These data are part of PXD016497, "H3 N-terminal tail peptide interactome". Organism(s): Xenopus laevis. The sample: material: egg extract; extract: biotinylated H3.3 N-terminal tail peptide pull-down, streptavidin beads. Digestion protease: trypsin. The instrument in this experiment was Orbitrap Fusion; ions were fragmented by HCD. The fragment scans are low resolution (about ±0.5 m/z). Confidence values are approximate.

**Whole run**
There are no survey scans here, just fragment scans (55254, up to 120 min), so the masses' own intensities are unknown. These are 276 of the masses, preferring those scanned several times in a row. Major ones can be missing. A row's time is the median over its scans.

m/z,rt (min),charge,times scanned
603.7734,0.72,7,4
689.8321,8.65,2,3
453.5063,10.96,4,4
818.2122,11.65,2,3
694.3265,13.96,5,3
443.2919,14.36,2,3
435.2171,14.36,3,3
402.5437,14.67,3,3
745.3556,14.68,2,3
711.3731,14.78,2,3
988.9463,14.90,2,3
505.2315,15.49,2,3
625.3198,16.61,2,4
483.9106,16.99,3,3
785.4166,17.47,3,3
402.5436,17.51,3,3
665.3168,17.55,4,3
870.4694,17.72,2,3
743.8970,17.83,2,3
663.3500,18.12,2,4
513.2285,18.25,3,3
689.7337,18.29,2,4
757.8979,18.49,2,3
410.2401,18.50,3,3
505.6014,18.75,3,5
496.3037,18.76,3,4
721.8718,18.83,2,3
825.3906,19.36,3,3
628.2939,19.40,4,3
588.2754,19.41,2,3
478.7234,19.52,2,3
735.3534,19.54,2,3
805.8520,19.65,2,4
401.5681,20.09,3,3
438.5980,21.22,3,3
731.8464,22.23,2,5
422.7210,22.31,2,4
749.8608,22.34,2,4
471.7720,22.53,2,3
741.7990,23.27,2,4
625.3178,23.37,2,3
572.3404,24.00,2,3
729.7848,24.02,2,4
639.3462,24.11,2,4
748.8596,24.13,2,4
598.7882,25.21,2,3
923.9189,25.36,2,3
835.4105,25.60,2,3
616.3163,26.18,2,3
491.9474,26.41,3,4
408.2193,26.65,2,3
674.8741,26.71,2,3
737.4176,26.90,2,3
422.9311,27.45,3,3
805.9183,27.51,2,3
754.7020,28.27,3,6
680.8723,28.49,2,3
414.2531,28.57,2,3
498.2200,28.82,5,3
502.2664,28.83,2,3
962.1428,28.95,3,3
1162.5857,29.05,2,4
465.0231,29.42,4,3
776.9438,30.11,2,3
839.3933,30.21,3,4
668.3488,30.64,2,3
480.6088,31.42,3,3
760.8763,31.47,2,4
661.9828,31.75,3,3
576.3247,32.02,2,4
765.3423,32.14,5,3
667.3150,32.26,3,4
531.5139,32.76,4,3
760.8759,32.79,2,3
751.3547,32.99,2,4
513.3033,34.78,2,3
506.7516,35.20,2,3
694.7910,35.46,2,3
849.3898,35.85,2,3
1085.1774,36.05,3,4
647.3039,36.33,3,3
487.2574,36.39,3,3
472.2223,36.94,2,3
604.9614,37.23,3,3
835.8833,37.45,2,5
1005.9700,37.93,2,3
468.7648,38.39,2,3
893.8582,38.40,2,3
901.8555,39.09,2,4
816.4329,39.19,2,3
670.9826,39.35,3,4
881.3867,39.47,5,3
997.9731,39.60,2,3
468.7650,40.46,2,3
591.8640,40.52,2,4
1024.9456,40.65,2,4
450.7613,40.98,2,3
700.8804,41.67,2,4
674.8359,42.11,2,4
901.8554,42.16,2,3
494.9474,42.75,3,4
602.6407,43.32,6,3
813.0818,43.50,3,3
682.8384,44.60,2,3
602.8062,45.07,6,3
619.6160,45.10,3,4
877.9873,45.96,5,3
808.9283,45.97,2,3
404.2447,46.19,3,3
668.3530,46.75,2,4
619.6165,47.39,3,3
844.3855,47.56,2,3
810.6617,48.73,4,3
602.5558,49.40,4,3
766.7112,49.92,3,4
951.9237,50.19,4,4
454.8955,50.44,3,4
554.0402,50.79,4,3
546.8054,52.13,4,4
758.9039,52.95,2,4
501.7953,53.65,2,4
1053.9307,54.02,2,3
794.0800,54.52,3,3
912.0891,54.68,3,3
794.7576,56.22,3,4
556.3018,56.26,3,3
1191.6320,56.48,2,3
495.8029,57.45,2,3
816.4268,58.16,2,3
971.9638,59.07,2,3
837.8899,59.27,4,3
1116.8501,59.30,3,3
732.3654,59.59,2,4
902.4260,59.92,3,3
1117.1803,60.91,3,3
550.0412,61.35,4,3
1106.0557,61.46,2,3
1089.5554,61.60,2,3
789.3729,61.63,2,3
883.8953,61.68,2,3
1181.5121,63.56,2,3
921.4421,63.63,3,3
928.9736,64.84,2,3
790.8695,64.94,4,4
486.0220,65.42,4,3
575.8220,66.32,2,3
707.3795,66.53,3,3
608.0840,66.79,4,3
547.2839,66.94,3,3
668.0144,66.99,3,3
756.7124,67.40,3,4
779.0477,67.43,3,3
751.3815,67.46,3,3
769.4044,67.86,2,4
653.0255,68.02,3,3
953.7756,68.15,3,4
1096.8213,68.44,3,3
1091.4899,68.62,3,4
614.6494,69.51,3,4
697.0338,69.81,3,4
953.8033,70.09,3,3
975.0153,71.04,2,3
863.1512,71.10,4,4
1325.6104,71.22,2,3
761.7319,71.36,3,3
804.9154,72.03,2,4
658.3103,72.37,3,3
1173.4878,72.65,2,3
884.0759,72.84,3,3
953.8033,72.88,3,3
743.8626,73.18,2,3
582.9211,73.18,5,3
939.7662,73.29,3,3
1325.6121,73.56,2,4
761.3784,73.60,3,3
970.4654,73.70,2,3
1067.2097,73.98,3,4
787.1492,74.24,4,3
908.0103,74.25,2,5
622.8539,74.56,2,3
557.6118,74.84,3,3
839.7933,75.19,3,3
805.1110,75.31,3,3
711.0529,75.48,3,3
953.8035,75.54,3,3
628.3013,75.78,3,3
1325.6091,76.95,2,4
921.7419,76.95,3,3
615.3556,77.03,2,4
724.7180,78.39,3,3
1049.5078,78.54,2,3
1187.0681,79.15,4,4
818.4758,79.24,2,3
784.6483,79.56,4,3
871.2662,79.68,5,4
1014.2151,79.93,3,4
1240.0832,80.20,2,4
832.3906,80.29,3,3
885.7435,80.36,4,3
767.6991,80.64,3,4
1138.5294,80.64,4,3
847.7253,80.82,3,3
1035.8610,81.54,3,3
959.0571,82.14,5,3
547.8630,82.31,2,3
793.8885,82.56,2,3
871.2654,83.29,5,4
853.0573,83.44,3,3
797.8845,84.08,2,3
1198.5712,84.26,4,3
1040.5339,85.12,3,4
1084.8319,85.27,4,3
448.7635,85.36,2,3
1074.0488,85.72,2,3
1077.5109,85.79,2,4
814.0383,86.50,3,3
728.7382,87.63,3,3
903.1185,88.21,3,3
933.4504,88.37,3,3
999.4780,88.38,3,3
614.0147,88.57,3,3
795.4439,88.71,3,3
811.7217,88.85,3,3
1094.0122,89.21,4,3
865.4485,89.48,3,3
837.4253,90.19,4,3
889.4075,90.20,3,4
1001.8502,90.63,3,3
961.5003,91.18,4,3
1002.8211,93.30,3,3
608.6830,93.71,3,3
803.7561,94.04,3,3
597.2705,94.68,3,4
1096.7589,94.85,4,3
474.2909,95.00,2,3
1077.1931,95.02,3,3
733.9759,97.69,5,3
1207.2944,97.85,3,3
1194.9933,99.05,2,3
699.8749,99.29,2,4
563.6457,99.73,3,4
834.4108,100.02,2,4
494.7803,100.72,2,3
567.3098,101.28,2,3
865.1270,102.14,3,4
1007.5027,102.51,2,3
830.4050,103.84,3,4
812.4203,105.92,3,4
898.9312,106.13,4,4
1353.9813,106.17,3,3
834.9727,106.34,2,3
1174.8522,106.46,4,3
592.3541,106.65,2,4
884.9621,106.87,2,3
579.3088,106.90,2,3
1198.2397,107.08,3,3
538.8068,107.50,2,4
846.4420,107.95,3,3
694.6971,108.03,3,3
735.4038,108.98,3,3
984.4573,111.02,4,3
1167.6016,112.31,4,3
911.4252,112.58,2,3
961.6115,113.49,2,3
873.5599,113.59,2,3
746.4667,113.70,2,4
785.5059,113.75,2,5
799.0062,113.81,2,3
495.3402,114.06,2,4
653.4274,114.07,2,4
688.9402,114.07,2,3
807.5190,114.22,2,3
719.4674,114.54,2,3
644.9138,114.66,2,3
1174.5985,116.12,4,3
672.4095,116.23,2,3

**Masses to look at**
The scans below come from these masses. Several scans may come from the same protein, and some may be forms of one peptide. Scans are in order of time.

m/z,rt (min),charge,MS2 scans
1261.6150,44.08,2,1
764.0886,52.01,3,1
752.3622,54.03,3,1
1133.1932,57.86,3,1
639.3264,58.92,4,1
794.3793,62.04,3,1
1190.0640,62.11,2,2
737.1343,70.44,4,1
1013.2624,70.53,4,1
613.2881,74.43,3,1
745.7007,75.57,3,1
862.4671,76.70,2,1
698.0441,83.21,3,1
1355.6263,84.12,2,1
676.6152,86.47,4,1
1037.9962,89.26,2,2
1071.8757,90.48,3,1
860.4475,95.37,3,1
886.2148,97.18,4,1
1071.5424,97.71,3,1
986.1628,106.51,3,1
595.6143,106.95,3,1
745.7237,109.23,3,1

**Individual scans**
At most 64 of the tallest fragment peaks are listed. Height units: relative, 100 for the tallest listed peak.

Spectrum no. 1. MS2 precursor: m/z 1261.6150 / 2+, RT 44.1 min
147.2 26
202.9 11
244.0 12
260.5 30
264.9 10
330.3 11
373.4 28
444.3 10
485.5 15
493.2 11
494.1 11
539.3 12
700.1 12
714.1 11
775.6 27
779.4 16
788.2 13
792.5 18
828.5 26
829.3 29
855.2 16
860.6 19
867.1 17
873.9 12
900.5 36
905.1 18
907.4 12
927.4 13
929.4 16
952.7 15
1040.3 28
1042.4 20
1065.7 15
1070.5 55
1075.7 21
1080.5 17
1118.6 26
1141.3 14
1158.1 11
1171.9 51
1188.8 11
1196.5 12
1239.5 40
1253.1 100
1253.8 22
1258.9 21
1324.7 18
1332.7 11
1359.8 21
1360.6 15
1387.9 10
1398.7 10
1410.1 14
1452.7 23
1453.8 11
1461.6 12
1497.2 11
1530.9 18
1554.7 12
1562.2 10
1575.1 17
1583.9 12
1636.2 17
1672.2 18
Candidates:
* RATAASAAEAGITSTTGDDSDEALLK | 90%
What each peak is: {"147.2": "y1", "260.5": "y2", "373.4": "y3", "444.3": "y4", "775.6": "y7", "1452.7": "y14", "829.3": "b9", "900.5": "b10", "1070.5": "b12", "1171.9": "b13", "1359.8": "b15", "1040.3": "b22++", "1075.7": "b23++", "1188.8": "b25++", "1360.6": "b15 iso1", "1453.8": "y14 iso1"}

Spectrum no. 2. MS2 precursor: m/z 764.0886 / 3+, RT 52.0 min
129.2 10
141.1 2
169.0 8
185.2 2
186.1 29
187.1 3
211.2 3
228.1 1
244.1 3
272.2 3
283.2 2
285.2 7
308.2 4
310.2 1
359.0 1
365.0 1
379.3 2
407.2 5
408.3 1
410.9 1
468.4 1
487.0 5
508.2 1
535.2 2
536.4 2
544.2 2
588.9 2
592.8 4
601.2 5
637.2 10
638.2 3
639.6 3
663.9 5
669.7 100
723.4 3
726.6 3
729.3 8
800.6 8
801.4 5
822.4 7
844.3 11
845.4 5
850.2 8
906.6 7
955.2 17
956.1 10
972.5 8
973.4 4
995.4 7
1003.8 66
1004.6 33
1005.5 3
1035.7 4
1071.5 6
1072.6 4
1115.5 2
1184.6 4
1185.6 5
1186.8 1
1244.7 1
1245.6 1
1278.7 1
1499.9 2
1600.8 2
Candidates:
* GQVPPLVTTNVLVKDQGNASPR | 99%
What each peak is: {"272.2": "y2", "544.2": "y5", "601.2": "y6", "729.3": "y7", "844.3": "y8", "972.5": "y9", "487.0": "y9++", "1071.5": "y10", "1184.6": "y11", "592.8": "y11++", "800.6": "y15++", "906.6": "y17++", "955.2": "y18++", "637.2": "y18+++", "1003.8": "y19++", "669.7": "y19+++", "186.1": "b2", "285.2": "b3", "169.0": "b2-NH3", "973.4": "y9 iso1", "1072.6": "y10 iso1"}

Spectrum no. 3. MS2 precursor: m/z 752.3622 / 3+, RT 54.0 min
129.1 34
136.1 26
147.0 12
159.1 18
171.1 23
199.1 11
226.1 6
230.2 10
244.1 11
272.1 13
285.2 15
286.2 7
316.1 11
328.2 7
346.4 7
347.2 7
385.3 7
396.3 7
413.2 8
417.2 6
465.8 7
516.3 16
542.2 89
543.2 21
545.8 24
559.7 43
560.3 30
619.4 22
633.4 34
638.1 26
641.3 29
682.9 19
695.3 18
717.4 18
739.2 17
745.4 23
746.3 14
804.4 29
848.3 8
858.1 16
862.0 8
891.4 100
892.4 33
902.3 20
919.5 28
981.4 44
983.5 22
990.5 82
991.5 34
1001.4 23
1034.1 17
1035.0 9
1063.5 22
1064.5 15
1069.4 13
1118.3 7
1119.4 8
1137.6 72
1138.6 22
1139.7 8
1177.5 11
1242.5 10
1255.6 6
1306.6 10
Candidates:
* STTKDDDAFHFVSYVPVNGR | 99%
What each peak is: {"542.2": "y5", "641.3": "y6", "804.4": "y7", "891.4": "y8", "990.5": "y9", "1137.6": "y10", "638.1": "y11++", "862.0": "y15++", "919.5": "y16++", "983.5": "y17++", "1034.1": "y18++", "981.4": "b9", "1118.3": "b10", "559.7": "b10++", "633.4": "b11++", "682.9": "b12++", "328.2": "y3-H2O", "171.1": "b2-H2O", "272.1": "b3-H2O", "717.4": "b13-H2O++ or y19-H2O+++", "136.1": "Imm-Y", "543.2": "y5 iso1", "892.4": "y8 iso1", "991.5": "y9 iso1", "1138.6": "y10 iso1"}

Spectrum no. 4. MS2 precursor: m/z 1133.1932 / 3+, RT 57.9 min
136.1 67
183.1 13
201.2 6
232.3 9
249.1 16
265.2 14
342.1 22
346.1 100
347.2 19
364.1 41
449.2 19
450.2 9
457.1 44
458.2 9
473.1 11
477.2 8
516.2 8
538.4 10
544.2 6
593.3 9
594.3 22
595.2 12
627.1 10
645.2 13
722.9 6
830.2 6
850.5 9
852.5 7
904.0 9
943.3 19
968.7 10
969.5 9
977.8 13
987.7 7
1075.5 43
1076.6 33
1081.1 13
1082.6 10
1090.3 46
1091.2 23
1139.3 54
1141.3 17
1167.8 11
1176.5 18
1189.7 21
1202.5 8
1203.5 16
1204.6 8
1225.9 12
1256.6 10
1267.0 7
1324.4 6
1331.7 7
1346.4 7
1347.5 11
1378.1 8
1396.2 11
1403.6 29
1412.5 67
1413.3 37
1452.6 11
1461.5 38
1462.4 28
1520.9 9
Candidates:
* VTYIPDEMATPQS(+79.97)PSQQLQQPQQQHPQGR | 80%
* VTYIPDEMAT(+79.97)PQSPSQQLQQPQQQHPQGR | 5%
* VTYIPDEMATPQSPS(+79.97)QQLQQPQQQHPQGR | 5%
Too few site-determining ions to place the modification firmly.
What each peak is under the best match: {"232.3": "y2", "457.1": "y4", "594.3": "y5", "850.5": "y7", "1075.5": "y9", "538.4": "y9++", "1203.5": "y10", "1331.7": "y11", "722.9": "y12++", "943.3": "y16++", "1090.3": "y18++", "1139.3": "y19++", "1189.7": "y20++", "904.0": "y23+++", "1412.5": "y24++", "1461.5": "y25++", "201.2": "b2", "364.1": "b3", "477.2": "b4", "342.1": "y3-H2O", "1403.6": "y24-H2O++", "183.1": "b2-H2O", "346.1": "b3-H2O", "1225.9": "b22-H3PO4++", "449.2": "a4", "977.8": "b17++ or y17-H3PO4++", "136.1": "Imm-Y", "458.2": "y4 iso1", "1076.6": "y9 iso1", "1204.6": "y10 iso1"}

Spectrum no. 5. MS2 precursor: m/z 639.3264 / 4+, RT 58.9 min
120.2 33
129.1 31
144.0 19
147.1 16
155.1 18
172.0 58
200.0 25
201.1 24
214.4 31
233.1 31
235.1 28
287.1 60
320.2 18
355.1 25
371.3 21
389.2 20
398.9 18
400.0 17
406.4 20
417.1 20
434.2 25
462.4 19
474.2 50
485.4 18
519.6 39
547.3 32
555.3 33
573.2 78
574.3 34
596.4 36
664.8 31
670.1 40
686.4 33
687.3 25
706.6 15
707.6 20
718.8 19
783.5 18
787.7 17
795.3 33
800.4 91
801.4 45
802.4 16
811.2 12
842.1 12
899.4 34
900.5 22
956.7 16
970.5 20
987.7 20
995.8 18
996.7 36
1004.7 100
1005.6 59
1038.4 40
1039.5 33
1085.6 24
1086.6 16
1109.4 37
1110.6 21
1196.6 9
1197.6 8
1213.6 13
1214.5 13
Candidates:
* NGDFLPTRLQAQQDAVNIVCHSK | 99%
What each peak is: {"147.1": "y1", "371.3": "y3", "474.2": "y4", "573.2": "y5", "686.4": "y6", "800.4": "y7", "899.4": "y8", "970.5": "y9", "1085.6": "y10", "1004.7": "y18++", "670.1": "y18+++", "795.3": "y21+++", "172.0": "b2", "287.1": "b3", "434.2": "b4", "547.3": "b5", "129.1": "y1-H2O", "155.1": "b2-NH3", "417.1": "b4-NH3", "144.0": "a2", "1213.6": "b11 or y11", "120.2": "Imm-F", "574.3": "y5 iso1", "801.4": "y7 iso1", "900.5": "y8 iso1", "1086.6": "y10 iso1"}

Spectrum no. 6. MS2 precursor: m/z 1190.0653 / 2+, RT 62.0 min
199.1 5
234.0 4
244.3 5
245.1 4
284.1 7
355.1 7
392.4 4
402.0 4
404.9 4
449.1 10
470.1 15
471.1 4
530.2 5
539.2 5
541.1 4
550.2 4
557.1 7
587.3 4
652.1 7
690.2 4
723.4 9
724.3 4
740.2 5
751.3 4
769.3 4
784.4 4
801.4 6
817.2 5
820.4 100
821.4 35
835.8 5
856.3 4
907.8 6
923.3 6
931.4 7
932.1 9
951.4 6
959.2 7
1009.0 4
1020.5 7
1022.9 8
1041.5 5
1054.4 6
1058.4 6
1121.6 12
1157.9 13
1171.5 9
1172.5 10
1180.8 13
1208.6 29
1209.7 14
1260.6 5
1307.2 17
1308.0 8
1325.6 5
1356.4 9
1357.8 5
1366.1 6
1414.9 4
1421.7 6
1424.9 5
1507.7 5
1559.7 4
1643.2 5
Candidates:
* LSDSPEQDSLVSTAEPPSFSASK | 99%
What each peak is: {"234.0": "y2", "392.4": "y4", "539.2": "y5", "723.4": "y7", "820.4": "y8", "1020.5": "y10", "1121.6": "y11", "1208.6": "y12", "1507.7": "y15", "959.2": "b9", "1171.5": "b11", "1559.7": "b15", "740.2": "b7-NH3", "1054.4": "b10-H2O", "1180.8": "prec-H2O++", "724.3": "y7 iso1", "821.4": "y8 iso1", "1209.7": "y12 iso1"}

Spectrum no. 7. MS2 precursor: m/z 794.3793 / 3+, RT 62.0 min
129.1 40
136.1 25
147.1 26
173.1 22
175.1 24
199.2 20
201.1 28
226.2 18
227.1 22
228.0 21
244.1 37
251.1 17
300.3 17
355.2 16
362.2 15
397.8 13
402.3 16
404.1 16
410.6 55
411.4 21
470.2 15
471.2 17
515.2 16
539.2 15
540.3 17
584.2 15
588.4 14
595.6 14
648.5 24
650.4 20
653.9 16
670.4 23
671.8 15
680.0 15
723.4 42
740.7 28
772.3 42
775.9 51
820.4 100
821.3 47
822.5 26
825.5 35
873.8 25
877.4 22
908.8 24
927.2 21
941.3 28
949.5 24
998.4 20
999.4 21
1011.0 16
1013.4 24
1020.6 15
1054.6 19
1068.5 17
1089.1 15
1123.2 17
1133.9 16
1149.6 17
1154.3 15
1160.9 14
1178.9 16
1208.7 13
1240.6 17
Candidates:
* LSDSPEQDSLVSTAEPPSFSASK picked at isotope +2 | 90%
What each peak is: {"147.1": "y1", "539.2": "y5", "723.4": "y7", "362.2": "y7++", "820.4": "y8", "410.6": "y8++", "949.5": "y9", "1020.6": "y10", "1208.7": "y12", "201.1": "b2", "877.4": "b17++", "129.1": "y1-H2O", "173.1": "a2", "821.3": "y8 iso1"}

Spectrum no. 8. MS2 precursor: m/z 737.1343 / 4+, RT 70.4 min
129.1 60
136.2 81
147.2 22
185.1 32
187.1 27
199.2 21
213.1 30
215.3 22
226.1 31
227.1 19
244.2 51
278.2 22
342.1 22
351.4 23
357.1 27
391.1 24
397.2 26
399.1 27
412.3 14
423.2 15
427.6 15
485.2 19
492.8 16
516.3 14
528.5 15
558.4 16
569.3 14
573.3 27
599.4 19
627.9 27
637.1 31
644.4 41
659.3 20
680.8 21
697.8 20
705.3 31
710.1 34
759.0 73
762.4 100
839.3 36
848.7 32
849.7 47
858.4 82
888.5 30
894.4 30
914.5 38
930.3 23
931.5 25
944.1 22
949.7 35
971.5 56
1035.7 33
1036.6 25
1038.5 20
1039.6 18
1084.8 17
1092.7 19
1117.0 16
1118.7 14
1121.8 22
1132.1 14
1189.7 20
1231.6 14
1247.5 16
Candidates:
* VGESTFHTDRWVTPTLNELYNLKPK | 99%
What each peak is: {"147.2": "y1", "244.2": "y2", "485.2": "y4", "599.4": "y5", "762.4": "y6", "1118.7": "y9", "949.7": "y24+++", "759.0": "b13++", "914.5": "b16++", "971.5": "b17++", "1092.7": "b19++", "226.1": "y2-H2O", "129.1": "a2 or y1-H2O", "1231.6": "y10 or b21++", "136.2": "Imm-Y"}

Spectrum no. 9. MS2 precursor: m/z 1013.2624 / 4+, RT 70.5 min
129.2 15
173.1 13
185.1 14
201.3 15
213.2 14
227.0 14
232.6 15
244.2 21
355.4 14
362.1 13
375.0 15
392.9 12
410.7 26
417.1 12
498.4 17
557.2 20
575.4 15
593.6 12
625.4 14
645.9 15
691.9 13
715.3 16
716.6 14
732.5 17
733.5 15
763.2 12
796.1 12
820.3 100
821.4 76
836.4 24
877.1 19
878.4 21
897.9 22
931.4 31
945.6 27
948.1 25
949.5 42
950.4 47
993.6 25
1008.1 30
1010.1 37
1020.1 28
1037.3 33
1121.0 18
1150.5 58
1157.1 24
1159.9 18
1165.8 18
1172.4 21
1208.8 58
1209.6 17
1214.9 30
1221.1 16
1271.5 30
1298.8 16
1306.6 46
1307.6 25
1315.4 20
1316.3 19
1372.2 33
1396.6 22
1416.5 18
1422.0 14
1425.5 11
Candidates:
* AKPYNPIITSNETLKLSDSPEQDSLVSTAEPPSFSASK picked at isotope +1 | 90%
What each peak is: {"820.3": "y8", "410.7": "y8++", "949.5": "y9", "1208.8": "y12", "1425.5": "y27++", "392.9": "b7++", "715.3": "b13++", "993.6": "b18++", "1037.3": "b19++", "691.9": "b19+++", "1150.5": "b21++", "1271.5": "b23++", "1315.4": "b24++", "948.1": "b26+++", "129.2": "y1-H2O", "557.2": "b5-NH3", "1306.6": "b24-H2O++ or b24-NH3++", "1209.6": "y12 iso1"}

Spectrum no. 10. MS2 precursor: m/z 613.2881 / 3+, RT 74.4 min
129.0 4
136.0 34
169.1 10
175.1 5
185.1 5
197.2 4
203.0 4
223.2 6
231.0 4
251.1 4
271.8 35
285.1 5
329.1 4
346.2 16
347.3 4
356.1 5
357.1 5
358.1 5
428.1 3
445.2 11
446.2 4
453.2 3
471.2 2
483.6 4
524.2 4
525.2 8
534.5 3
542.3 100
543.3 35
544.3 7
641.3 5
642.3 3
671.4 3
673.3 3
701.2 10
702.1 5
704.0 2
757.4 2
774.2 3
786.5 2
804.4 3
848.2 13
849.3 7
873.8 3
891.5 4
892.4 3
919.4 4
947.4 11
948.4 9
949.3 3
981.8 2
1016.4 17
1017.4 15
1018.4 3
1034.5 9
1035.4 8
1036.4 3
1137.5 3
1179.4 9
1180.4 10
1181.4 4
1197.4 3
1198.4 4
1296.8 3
Against scan 3, the neutral mass is about 417.22 Da lighter. Shared peaks include that scan's y5, y6, y8 and y10. Moved by the same mass: scan 3's b10 to 701.2 (b6 here).
Candidates:
* DDDAFHFVSYVPVNGR | 99%
What each peak is: {"175.1": "y1", "346.2": "y3", "445.2": "y4", "223.2": "y4++", "542.3": "y5", "271.8": "y5++", "641.3": "y6", "891.5": "y8", "1137.5": "y10", "231.0": "b2", "701.2": "b6", "848.2": "b7", "947.4": "b8", "1034.5": "b9", "1197.4": "b10", "524.2": "y5-H2O", "525.2": "y5-NH3", "1016.4": "b9-H2O", "1179.4": "b10-H2O", "203.0": "a2", "673.3": "a6", "136.0": "Imm-Y", "543.3": "y5 iso1", "642.3": "y6 iso1", "702.1": "b6 iso1", "849.3": "b7 iso1", "1035.4": "b9 iso1"}

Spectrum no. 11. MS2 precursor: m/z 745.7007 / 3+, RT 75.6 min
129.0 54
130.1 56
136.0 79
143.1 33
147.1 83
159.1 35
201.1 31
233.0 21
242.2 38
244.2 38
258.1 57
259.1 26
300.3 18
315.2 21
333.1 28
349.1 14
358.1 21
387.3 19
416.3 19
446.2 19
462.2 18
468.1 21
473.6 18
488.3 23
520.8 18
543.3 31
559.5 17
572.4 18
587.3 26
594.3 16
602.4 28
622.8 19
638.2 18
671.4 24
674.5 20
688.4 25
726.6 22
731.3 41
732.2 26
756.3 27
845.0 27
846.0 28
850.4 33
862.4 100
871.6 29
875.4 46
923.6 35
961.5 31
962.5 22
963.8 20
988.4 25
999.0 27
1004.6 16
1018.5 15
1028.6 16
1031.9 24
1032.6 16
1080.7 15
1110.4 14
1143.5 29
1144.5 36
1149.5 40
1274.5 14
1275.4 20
Candidates:
* VGSHVTGGDIYGMVMENSLIR | 99%
What each peak is: {"201.1": "y3++", "488.3": "y4", "602.4": "y5", "731.3": "y6", "862.4": "y7", "961.5": "y8", "1149.5": "y10", "244.2": "b3", "1143.5": "b12", "572.4": "b12++", "1274.5": "b13", "129.0": "a2", "462.2": "b10++ or b5-H2O", "638.2": "b7 or b13++", "136.0": "Imm-Y", "962.5": "y8 iso1"}

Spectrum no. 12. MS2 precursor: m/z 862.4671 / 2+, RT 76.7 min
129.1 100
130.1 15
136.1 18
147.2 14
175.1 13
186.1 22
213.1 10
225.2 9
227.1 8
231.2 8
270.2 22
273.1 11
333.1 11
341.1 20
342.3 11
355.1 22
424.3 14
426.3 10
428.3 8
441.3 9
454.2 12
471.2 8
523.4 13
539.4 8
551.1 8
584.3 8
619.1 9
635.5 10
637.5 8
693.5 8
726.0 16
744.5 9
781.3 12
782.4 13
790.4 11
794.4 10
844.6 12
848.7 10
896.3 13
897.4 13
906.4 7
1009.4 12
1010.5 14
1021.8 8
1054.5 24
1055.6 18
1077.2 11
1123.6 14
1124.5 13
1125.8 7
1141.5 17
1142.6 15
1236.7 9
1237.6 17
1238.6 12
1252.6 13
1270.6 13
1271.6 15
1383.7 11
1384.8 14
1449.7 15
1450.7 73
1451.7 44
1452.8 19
Candidates:
* GVLALESPYTGIVNYK | 99%
What each peak is: {"147.2": "y1", "424.3": "y3", "523.4": "y4", "693.5": "y6", "794.4": "y7", "1054.5": "y9", "1141.5": "y10", "1270.6": "y11", "1383.7": "y12", "270.2": "b3", "341.1": "b4", "454.2": "b5", "1123.6": "y10-H2O", "1252.6": "y11-H2O", "129.1": "a2", "426.3": "a5", "136.1": "Imm-Y", "1055.6": "y9 iso1", "1142.6": "y10 iso1"}

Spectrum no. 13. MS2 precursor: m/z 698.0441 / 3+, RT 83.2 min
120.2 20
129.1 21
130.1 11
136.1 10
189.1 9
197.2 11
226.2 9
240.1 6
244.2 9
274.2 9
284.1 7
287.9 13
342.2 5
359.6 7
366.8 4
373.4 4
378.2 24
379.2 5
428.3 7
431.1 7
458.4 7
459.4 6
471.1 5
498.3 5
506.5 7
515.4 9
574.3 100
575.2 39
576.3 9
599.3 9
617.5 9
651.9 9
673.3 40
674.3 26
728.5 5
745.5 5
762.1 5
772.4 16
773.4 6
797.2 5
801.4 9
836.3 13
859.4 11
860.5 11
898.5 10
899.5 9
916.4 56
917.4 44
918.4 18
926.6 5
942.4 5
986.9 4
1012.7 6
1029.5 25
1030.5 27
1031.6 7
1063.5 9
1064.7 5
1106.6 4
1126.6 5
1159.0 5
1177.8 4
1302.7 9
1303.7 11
Candidates:
* TSLEKELDLFGSVVPVSGSK | 99%
What each peak is: {"378.2": "y4", "574.3": "y6", "287.9": "y6++", "673.3": "y7", "772.4": "y8", "859.4": "y9", "1063.5": "y11", "189.1": "b2", "431.1": "b4", "801.4": "b7", "1029.5": "b9", "515.4": "b9++", "617.5": "b11++", "129.1": "y1-H2O", "986.9": "y19-H2O++", "284.1": "b3-H2O", "1302.7": "b12-H2O", "651.9": "b12-H2O++", "274.2": "a3 or y3-NH3", "898.5": "y10-H2O or b8-H2O", "916.4": "b8 or y10", "120.2": "Imm-F", "379.2": "y4 iso1", "575.2": "y6 iso1", "773.4": "y8 iso1"}

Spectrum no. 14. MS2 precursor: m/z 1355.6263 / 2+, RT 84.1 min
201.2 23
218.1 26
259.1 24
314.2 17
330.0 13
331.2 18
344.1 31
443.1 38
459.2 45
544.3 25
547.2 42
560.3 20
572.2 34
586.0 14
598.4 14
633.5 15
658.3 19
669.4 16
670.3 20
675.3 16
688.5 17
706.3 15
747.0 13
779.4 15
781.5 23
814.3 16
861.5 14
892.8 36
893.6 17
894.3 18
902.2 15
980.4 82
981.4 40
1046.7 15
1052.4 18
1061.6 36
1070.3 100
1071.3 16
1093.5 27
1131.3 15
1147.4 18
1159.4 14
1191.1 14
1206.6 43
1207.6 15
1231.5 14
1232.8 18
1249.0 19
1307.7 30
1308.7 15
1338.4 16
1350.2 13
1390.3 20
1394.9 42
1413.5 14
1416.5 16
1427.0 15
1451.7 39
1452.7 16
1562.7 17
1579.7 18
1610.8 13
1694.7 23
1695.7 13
Candidates:
* IAEEEPMDTDQGSTLLSSMQSEIAK | 99%
What each peak is: {"218.1": "y2", "331.2": "y3", "547.2": "y5", "675.3": "y6", "980.4": "y9", "1093.5": "y10", "1206.6": "y11", "1307.7": "y12", "1394.9": "y13", "1451.7": "y14", "1579.7": "y15", "1694.7": "y16", "1070.3": "y20++", "314.2": "b3", "443.1": "b4", "572.2": "b5", "669.4": "b6", "1131.3": "b10", "658.3": "y6-NH3", "1562.7": "y15-NH3", "781.5": "y15-H2O++", "544.3": "a5", "1231.5": "a11", "981.4": "y9 iso1", "1207.6": "y11 iso1", "1308.7": "y12 iso1", "1452.7": "y14 iso1", "1695.7": "y16 iso1"}

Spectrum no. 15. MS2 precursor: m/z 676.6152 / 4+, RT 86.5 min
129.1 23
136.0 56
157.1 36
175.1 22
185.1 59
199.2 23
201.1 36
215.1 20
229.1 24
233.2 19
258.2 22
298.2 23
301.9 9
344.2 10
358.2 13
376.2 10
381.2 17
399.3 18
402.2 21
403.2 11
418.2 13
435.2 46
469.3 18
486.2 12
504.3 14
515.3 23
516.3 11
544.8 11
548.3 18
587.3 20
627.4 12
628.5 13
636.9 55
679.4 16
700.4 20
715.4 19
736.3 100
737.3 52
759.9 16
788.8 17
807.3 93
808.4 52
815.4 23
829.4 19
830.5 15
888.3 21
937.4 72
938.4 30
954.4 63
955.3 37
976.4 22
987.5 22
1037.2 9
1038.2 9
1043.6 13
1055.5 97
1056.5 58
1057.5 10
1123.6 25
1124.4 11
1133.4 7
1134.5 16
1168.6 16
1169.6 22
Candidates: none found

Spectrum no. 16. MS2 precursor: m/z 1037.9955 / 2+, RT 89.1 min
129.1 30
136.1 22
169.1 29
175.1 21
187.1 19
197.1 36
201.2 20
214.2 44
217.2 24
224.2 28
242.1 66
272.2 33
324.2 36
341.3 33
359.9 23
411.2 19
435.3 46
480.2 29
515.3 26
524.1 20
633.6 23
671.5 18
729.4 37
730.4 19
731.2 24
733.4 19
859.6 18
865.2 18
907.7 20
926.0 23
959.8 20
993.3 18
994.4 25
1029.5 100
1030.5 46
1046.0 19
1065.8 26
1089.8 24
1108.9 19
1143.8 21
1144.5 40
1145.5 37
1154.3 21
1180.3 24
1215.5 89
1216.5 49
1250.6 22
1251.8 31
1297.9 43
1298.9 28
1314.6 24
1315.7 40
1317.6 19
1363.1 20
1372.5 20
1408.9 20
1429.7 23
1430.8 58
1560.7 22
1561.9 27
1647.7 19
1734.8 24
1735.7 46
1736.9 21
Candidates:
* QLVSSMDVADSNVFFYPR | 99%
What each peak is: {"175.1": "y1", "272.2": "y2", "435.3": "y3", "729.4": "y5", "1144.5": "y9", "1215.5": "y10", "1314.6": "y11", "1429.7": "y12", "1560.7": "y13", "1647.7": "y14", "1734.8": "y15", "242.1": "b2", "341.3": "b3", "515.3": "b5", "224.2": "b2-H2O", "324.2": "b3-NH3", "411.2": "b4-NH3", "214.2": "a2", "733.4": "a7", "136.1": "Imm-Y", "730.4": "y5 iso1", "1145.5": "y9 iso1", "1216.5": "y10 iso1"}

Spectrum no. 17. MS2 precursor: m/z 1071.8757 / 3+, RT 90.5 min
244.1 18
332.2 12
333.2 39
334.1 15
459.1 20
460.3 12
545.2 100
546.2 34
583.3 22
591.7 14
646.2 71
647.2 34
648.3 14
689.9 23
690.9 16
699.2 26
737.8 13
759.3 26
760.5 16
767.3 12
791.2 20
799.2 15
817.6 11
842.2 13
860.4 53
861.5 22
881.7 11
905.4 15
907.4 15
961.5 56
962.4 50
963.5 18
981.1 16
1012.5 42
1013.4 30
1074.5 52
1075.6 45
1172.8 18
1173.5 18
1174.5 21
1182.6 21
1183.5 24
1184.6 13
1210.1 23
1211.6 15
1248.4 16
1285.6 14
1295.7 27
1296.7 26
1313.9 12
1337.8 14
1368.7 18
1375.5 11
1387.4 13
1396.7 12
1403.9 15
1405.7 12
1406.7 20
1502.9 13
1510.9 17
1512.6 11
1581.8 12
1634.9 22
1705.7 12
Candidates:
* TRSNPENNVGLITLANNCEVLTTLTPDTGR | 99%
What each peak is: {"333.2": "y3", "545.2": "y5", "646.2": "y6", "759.3": "y7", "860.4": "y8", "961.5": "y9", "1074.5": "y10", "1173.5": "y11", "1405.7": "y13", "817.6": "y15++", "459.1": "b4", "799.2": "b7", "1012.5": "b9", "1182.6": "b11", "591.7": "b11++", "1295.7": "b12", "1396.7": "b13", "791.2": "b15++", "905.4": "b17++", "1285.6": "y12-NH3", "1368.7": "a13", "546.2": "y5 iso1", "647.2": "y6 iso1", "861.5": "y8 iso1", "1013.4": "b9 iso1", "1296.7": "b12 iso1"}

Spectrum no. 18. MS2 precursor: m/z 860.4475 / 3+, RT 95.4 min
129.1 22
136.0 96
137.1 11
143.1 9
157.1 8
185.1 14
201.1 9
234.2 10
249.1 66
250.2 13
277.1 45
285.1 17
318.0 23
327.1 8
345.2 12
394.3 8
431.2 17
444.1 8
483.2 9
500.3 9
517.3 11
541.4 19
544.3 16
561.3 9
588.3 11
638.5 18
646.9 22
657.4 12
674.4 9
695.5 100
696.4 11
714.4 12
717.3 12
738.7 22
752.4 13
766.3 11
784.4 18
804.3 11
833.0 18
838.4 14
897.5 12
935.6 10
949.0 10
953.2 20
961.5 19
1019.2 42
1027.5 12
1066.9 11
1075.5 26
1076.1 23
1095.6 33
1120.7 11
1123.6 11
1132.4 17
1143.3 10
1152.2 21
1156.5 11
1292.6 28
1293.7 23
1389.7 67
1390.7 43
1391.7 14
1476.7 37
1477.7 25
Candidates:
* LYIGNLSENVSPPDLESLFKESK | 99%
What each peak is: {"234.2": "y2", "838.4": "y7", "1292.6": "y11", "646.9": "y11++", "1389.7": "y12", "695.5": "y12++", "1476.7": "y13", "738.7": "y13++", "1066.9": "y19++", "1095.6": "y20++", "1152.2": "y21++", "277.1": "b2", "561.3": "b5", "674.4": "b6", "129.1": "y1-H2O", "345.2": "y3-H2O", "544.3": "b5-NH3", "657.4": "b6-NH3", "249.1": "a2", "1075.5": "a10", "136.0": "Imm-Y", "1293.7": "y11 iso1", "1390.7": "y12 iso1", "1477.7": "y13 iso1"}

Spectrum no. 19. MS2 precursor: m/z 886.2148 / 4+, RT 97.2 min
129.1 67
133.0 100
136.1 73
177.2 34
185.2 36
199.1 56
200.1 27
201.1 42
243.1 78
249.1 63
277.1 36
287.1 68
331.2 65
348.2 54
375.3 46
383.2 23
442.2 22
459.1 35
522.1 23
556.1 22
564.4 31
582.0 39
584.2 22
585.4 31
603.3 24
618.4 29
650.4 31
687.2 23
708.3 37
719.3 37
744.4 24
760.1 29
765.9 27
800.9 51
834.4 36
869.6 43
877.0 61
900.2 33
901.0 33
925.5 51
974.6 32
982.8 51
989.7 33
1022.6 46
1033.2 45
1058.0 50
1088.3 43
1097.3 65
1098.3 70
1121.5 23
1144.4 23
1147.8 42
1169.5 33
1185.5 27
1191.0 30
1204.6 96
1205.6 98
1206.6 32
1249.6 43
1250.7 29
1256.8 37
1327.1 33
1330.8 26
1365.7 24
Candidates:
* IASHFYITNDSVQTYNQLLKPTLSEIELFR picked at isotope +1 | 85%
* something else | 15%
What each peak is: {"564.4": "y4", "1204.6": "y10", "603.3": "y10++", "901.0": "y15++", "982.8": "y16++", "1033.2": "y17++", "1097.3": "y18++", "185.2": "b2", "556.1": "b5", "719.3": "b6", "582.0": "b10++", "1249.6": "b11", "1169.5": "b20++", "1144.4": "b10-H2O", "1330.8": "b12-H2O", "136.1": "Imm-Y", "1250.7": "b11 iso1"}

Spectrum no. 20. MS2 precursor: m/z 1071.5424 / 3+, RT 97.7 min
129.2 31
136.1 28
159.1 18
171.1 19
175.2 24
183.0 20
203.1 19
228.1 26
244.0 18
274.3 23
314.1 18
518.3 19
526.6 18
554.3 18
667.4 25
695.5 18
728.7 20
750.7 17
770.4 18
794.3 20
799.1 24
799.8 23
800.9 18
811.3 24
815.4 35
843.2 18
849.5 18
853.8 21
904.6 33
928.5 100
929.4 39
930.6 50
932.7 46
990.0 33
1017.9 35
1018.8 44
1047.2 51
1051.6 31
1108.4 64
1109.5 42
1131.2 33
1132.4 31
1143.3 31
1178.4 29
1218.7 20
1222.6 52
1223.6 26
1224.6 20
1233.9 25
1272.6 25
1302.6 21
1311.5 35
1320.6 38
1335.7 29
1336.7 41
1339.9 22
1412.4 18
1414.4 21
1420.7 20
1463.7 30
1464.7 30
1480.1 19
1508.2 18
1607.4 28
Candidates:
* SGTIGRNELPGAFSSAGFQLNGQLYEMIVR | 90%
What each peak is: {"175.2": "y1", "274.3": "y2", "518.3": "y4", "1051.6": "y8", "526.6": "y8++", "1108.4": "y9", "1222.6": "y10", "1335.7": "y11", "1463.7": "y12", "1143.3": "y21++", "990.0": "y27+++", "815.4": "b8", "928.5": "b9", "228.1": "b3-H2O", "554.3": "b6-H2O", "930.6": "b19-H2O++", "1272.6": "a13", "136.1": "Imm-Y", "929.4": "b9 iso1", "1109.5": "y9 iso1", "1223.6": "y10 iso1", "1464.7": "y12 iso1"}

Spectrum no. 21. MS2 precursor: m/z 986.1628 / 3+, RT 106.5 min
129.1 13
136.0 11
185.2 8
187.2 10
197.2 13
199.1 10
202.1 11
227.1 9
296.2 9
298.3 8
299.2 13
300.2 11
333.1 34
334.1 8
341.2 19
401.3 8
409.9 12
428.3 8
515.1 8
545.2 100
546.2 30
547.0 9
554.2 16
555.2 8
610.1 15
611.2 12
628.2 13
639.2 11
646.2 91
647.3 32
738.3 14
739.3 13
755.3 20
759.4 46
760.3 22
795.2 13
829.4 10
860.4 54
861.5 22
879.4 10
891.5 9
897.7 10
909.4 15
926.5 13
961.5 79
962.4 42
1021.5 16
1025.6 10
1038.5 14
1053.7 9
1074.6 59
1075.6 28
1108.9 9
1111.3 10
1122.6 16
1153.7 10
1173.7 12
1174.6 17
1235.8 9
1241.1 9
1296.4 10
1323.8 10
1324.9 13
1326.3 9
Against scan 17, this peptide measures about 257.14 Da lighter. Recurring here: scan 17's y3, y5, y6, y7, y8, y9, y10 and y11. Moved by the same mass: that scan's b4 to 202.1 (b2 here), b9 to 755.3 (b7 here), b12 to 1038.5 (b10 here).
Candidates:
* SNPENNVGLITLANNCEVLTTLTPDTGR | 99%
What each peak is: {"333.1": "y3", "545.2": "y5", "646.2": "y6", "759.4": "y7", "860.4": "y8", "961.5": "y9", "1074.6": "y10", "1173.7": "y11", "909.4": "y17++", "202.1": "b2", "299.2": "b3", "428.3": "b4", "755.3": "b7", "1038.5": "b10", "1323.8": "b13", "639.2": "b6-NH3", "738.3": "b7-NH3", "1021.5": "b10-NH3", "628.2": "y6-H2O or a6", "546.2": "y5 iso1", "647.3": "y6 iso1", "861.5": "y8 iso1", "962.4": "y9 iso1", "1075.6": "y10 iso1"}

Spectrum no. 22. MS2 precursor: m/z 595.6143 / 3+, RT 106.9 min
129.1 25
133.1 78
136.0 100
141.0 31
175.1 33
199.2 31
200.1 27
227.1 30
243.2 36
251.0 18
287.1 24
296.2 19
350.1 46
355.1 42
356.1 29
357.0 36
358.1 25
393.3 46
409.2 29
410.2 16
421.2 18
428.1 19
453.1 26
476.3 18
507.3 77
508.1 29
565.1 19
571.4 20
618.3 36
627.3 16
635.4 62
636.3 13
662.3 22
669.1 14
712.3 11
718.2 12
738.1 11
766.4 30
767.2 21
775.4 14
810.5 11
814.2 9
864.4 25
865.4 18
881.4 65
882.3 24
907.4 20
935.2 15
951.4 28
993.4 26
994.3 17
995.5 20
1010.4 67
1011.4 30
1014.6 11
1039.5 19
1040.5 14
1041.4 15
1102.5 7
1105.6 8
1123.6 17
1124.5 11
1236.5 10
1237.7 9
Candidates:
* ADYAQLLEDMQNAFR | 99%
What each peak is: {"175.1": "y1", "393.3": "y3", "507.3": "y4", "635.4": "y5", "766.4": "y6", "881.4": "y7", "1010.4": "y8", "1123.6": "y9", "1236.5": "y10", "350.1": "b3", "421.2": "b4", "662.3": "b6", "775.4": "b7", "864.4": "y7-NH3", "993.4": "y8-NH3", "1105.6": "y9-H2O", "136.0": "Imm-Y", "508.1": "y4 iso1", "636.3": "y5 iso1", "865.4": "y7-NH3 iso1", "882.3": "y7 iso1", "994.3": "y8-NH3 iso1", "1011.4": "y8 iso1", "1124.5": "y9 iso1", "1237.7": "y10 iso1"}

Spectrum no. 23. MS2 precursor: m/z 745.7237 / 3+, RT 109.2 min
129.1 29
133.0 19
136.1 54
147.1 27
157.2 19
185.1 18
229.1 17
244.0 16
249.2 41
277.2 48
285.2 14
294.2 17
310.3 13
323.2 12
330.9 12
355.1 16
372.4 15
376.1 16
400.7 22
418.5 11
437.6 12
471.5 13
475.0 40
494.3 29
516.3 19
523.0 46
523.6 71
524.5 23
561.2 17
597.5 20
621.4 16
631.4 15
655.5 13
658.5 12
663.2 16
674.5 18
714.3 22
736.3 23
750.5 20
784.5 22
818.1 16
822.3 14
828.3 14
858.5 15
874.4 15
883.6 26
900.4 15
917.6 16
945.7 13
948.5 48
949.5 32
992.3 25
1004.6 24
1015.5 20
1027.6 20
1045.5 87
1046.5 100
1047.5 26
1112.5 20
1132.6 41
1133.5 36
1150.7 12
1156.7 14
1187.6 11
Relative to scan 18, this peptide measures about 344.17 Da lighter. Recurring here: that scan's b2, b5 and b6. Shifted by that mass, divided by the ion's charge: scan 18's y7 to 494.3 (y4 here), y11 to 948.5 (y8 here), y11++ to 475.0 (y8++ here), y12 to 1045.5 (y9 here), y13 to 1132.6 (y10 here).
Candidates:
* LYIGNLSENVSPPDLESLFK | 99%
What each peak is: {"147.1": "y1", "294.2": "y2", "494.3": "y4", "736.3": "y6", "948.5": "y8", "475.0": "y8++", "1045.5": "y9", "1132.6": "y10", "277.2": "b2", "561.2": "b5", "674.5": "b6", "1004.6": "b9", "750.5": "b14++", "1027.6": "y9-H2O", "249.2": "a2", "136.1": "Imm-Y", "949.5": "y8 iso1", "1133.5": "y10 iso1"}

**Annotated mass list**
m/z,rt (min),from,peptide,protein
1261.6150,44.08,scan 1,RATAASAAEAGITSTTGDDSDEALLK,Xrpn10c
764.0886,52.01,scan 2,GQVPPLVTTNVLVKDQGNASPR,sec24c.S
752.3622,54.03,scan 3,STTKDDDAFHFVSYVPVNGR,uchl5.L
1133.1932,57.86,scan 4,VTYIPDEMATPQS(+79.97)PSQQLQQPQQQHPQGR (site uncertain),igf2bp3-b
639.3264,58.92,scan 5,NGDFLPTRLQAQQDAVNIVCHSK,Xrpn10c
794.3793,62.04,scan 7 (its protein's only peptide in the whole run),LSDSPEQDSLVSTAEPPSFSASK picked at isotope +2,U5 small nuclear ribonucleoprotein TSSC4 (A0A974HKU2) (rests on one peptide)
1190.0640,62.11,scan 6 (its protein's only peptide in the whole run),LSDSPEQDSLVSTAEPPSFSASK,U5 small nuclear ribonucleoprotein TSSC4 (A0A974HKU2) (rests on one peptide)
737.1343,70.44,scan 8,VGESTFHTDRWVTPTLNELYNLKPK,ndufa13.L
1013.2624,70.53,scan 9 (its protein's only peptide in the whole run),AKPYNPIITSNETLKLSDSPEQDSLVSTAEPPSFSASK picked at isotope +1,U5 small nuclear ribonucleoprotein TSSC4 (A0A974HKU2) (rests on one peptide)
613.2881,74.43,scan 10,DDDAFHFVSYVPVNGR,uchl5.L
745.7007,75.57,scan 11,VGSHVTGGDIYGMVMENSLIR,atp6v1a.L
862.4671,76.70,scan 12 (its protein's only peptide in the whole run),GVLALESPYTGIVNYK,"L-2-hydroxyglutarate dehydrogenase, mitochondrial (A0A974C7W8) (rests on one peptide)"
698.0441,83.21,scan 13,TSLEKELDLFGSVVPVSGSK,LOC733260 protein (Q4V7N9)
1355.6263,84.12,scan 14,IAEEEPMDTDQGSTLLSSMQSEIAK,uchl5.L
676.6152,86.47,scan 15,not assigned,-
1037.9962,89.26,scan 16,QLVSSMDVADSNVFFYPR,a variant or close relative of sec24c.S
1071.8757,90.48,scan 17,TRSNPENNVGLITLANNCEVLTTLTPDTGR,Xrpn10c
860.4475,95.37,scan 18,LYIGNLSENVSPPDLESLFKESK,igf2bp3-b
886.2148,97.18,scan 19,IASHFYITNDSVQTYNQLLKPTLSEIELFR picked at isotope +1,snrnp200.S
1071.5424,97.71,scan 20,SGTIGRNELPGAFSSAGFQLNGQLYEMIVR,a variant or close relative of capns2.L
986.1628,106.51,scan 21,SNPENNVGLITLANNCEVLTTLTPDTGR,Xrpn10c
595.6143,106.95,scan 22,ADYAQLLEDMQNAFR,atp6v1a.L
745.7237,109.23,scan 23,LYIGNLSENVSPPDLESLFK,igf2bp3-b

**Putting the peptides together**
- Scans 1, 5, 17 and 21: 4 peptides of 26S proteasome non-ATPase regulatory subunit 4 (Xrpn10c, Q7ZTP3). These scans cover residues 29-81 and 248-273 of its 387 residues.
- Scans 2 and 16: 2 peptides of MGC80413 protein (sec24c.S, Q641I5) or of its close relatives.
- Scans 3, 10 and 14: 3 peptides of Ubiquitin carboxyl-terminal hydrolase (uchl5.L, Q0D260). These scans cover residues 155-174 and 242-266 of its 329 residues.
- Scans 4, 18 and 23: 3 peptides of Insulin-like growth factor 2 mRNA-binding protein 3-B (igf2bp3-b, O57526). These scans cover residues 4-26 and 151-179 of its 593 residues.
- Scans 6, 7 and 9: 2 peptides of U5 small nuclear ribonucleoprotein TSSC4 (XELAEV_18024349mg, A0A974HKU2). These scans cover residues 100-137 of its 297 residues.
- Scans 11 and 22: 2 peptides of V-type proton ATPase catalytic subunit A (atp6v1a.L, Q4KLX0). These scans cover residues 143-163 and 599-613 of its 617 residues.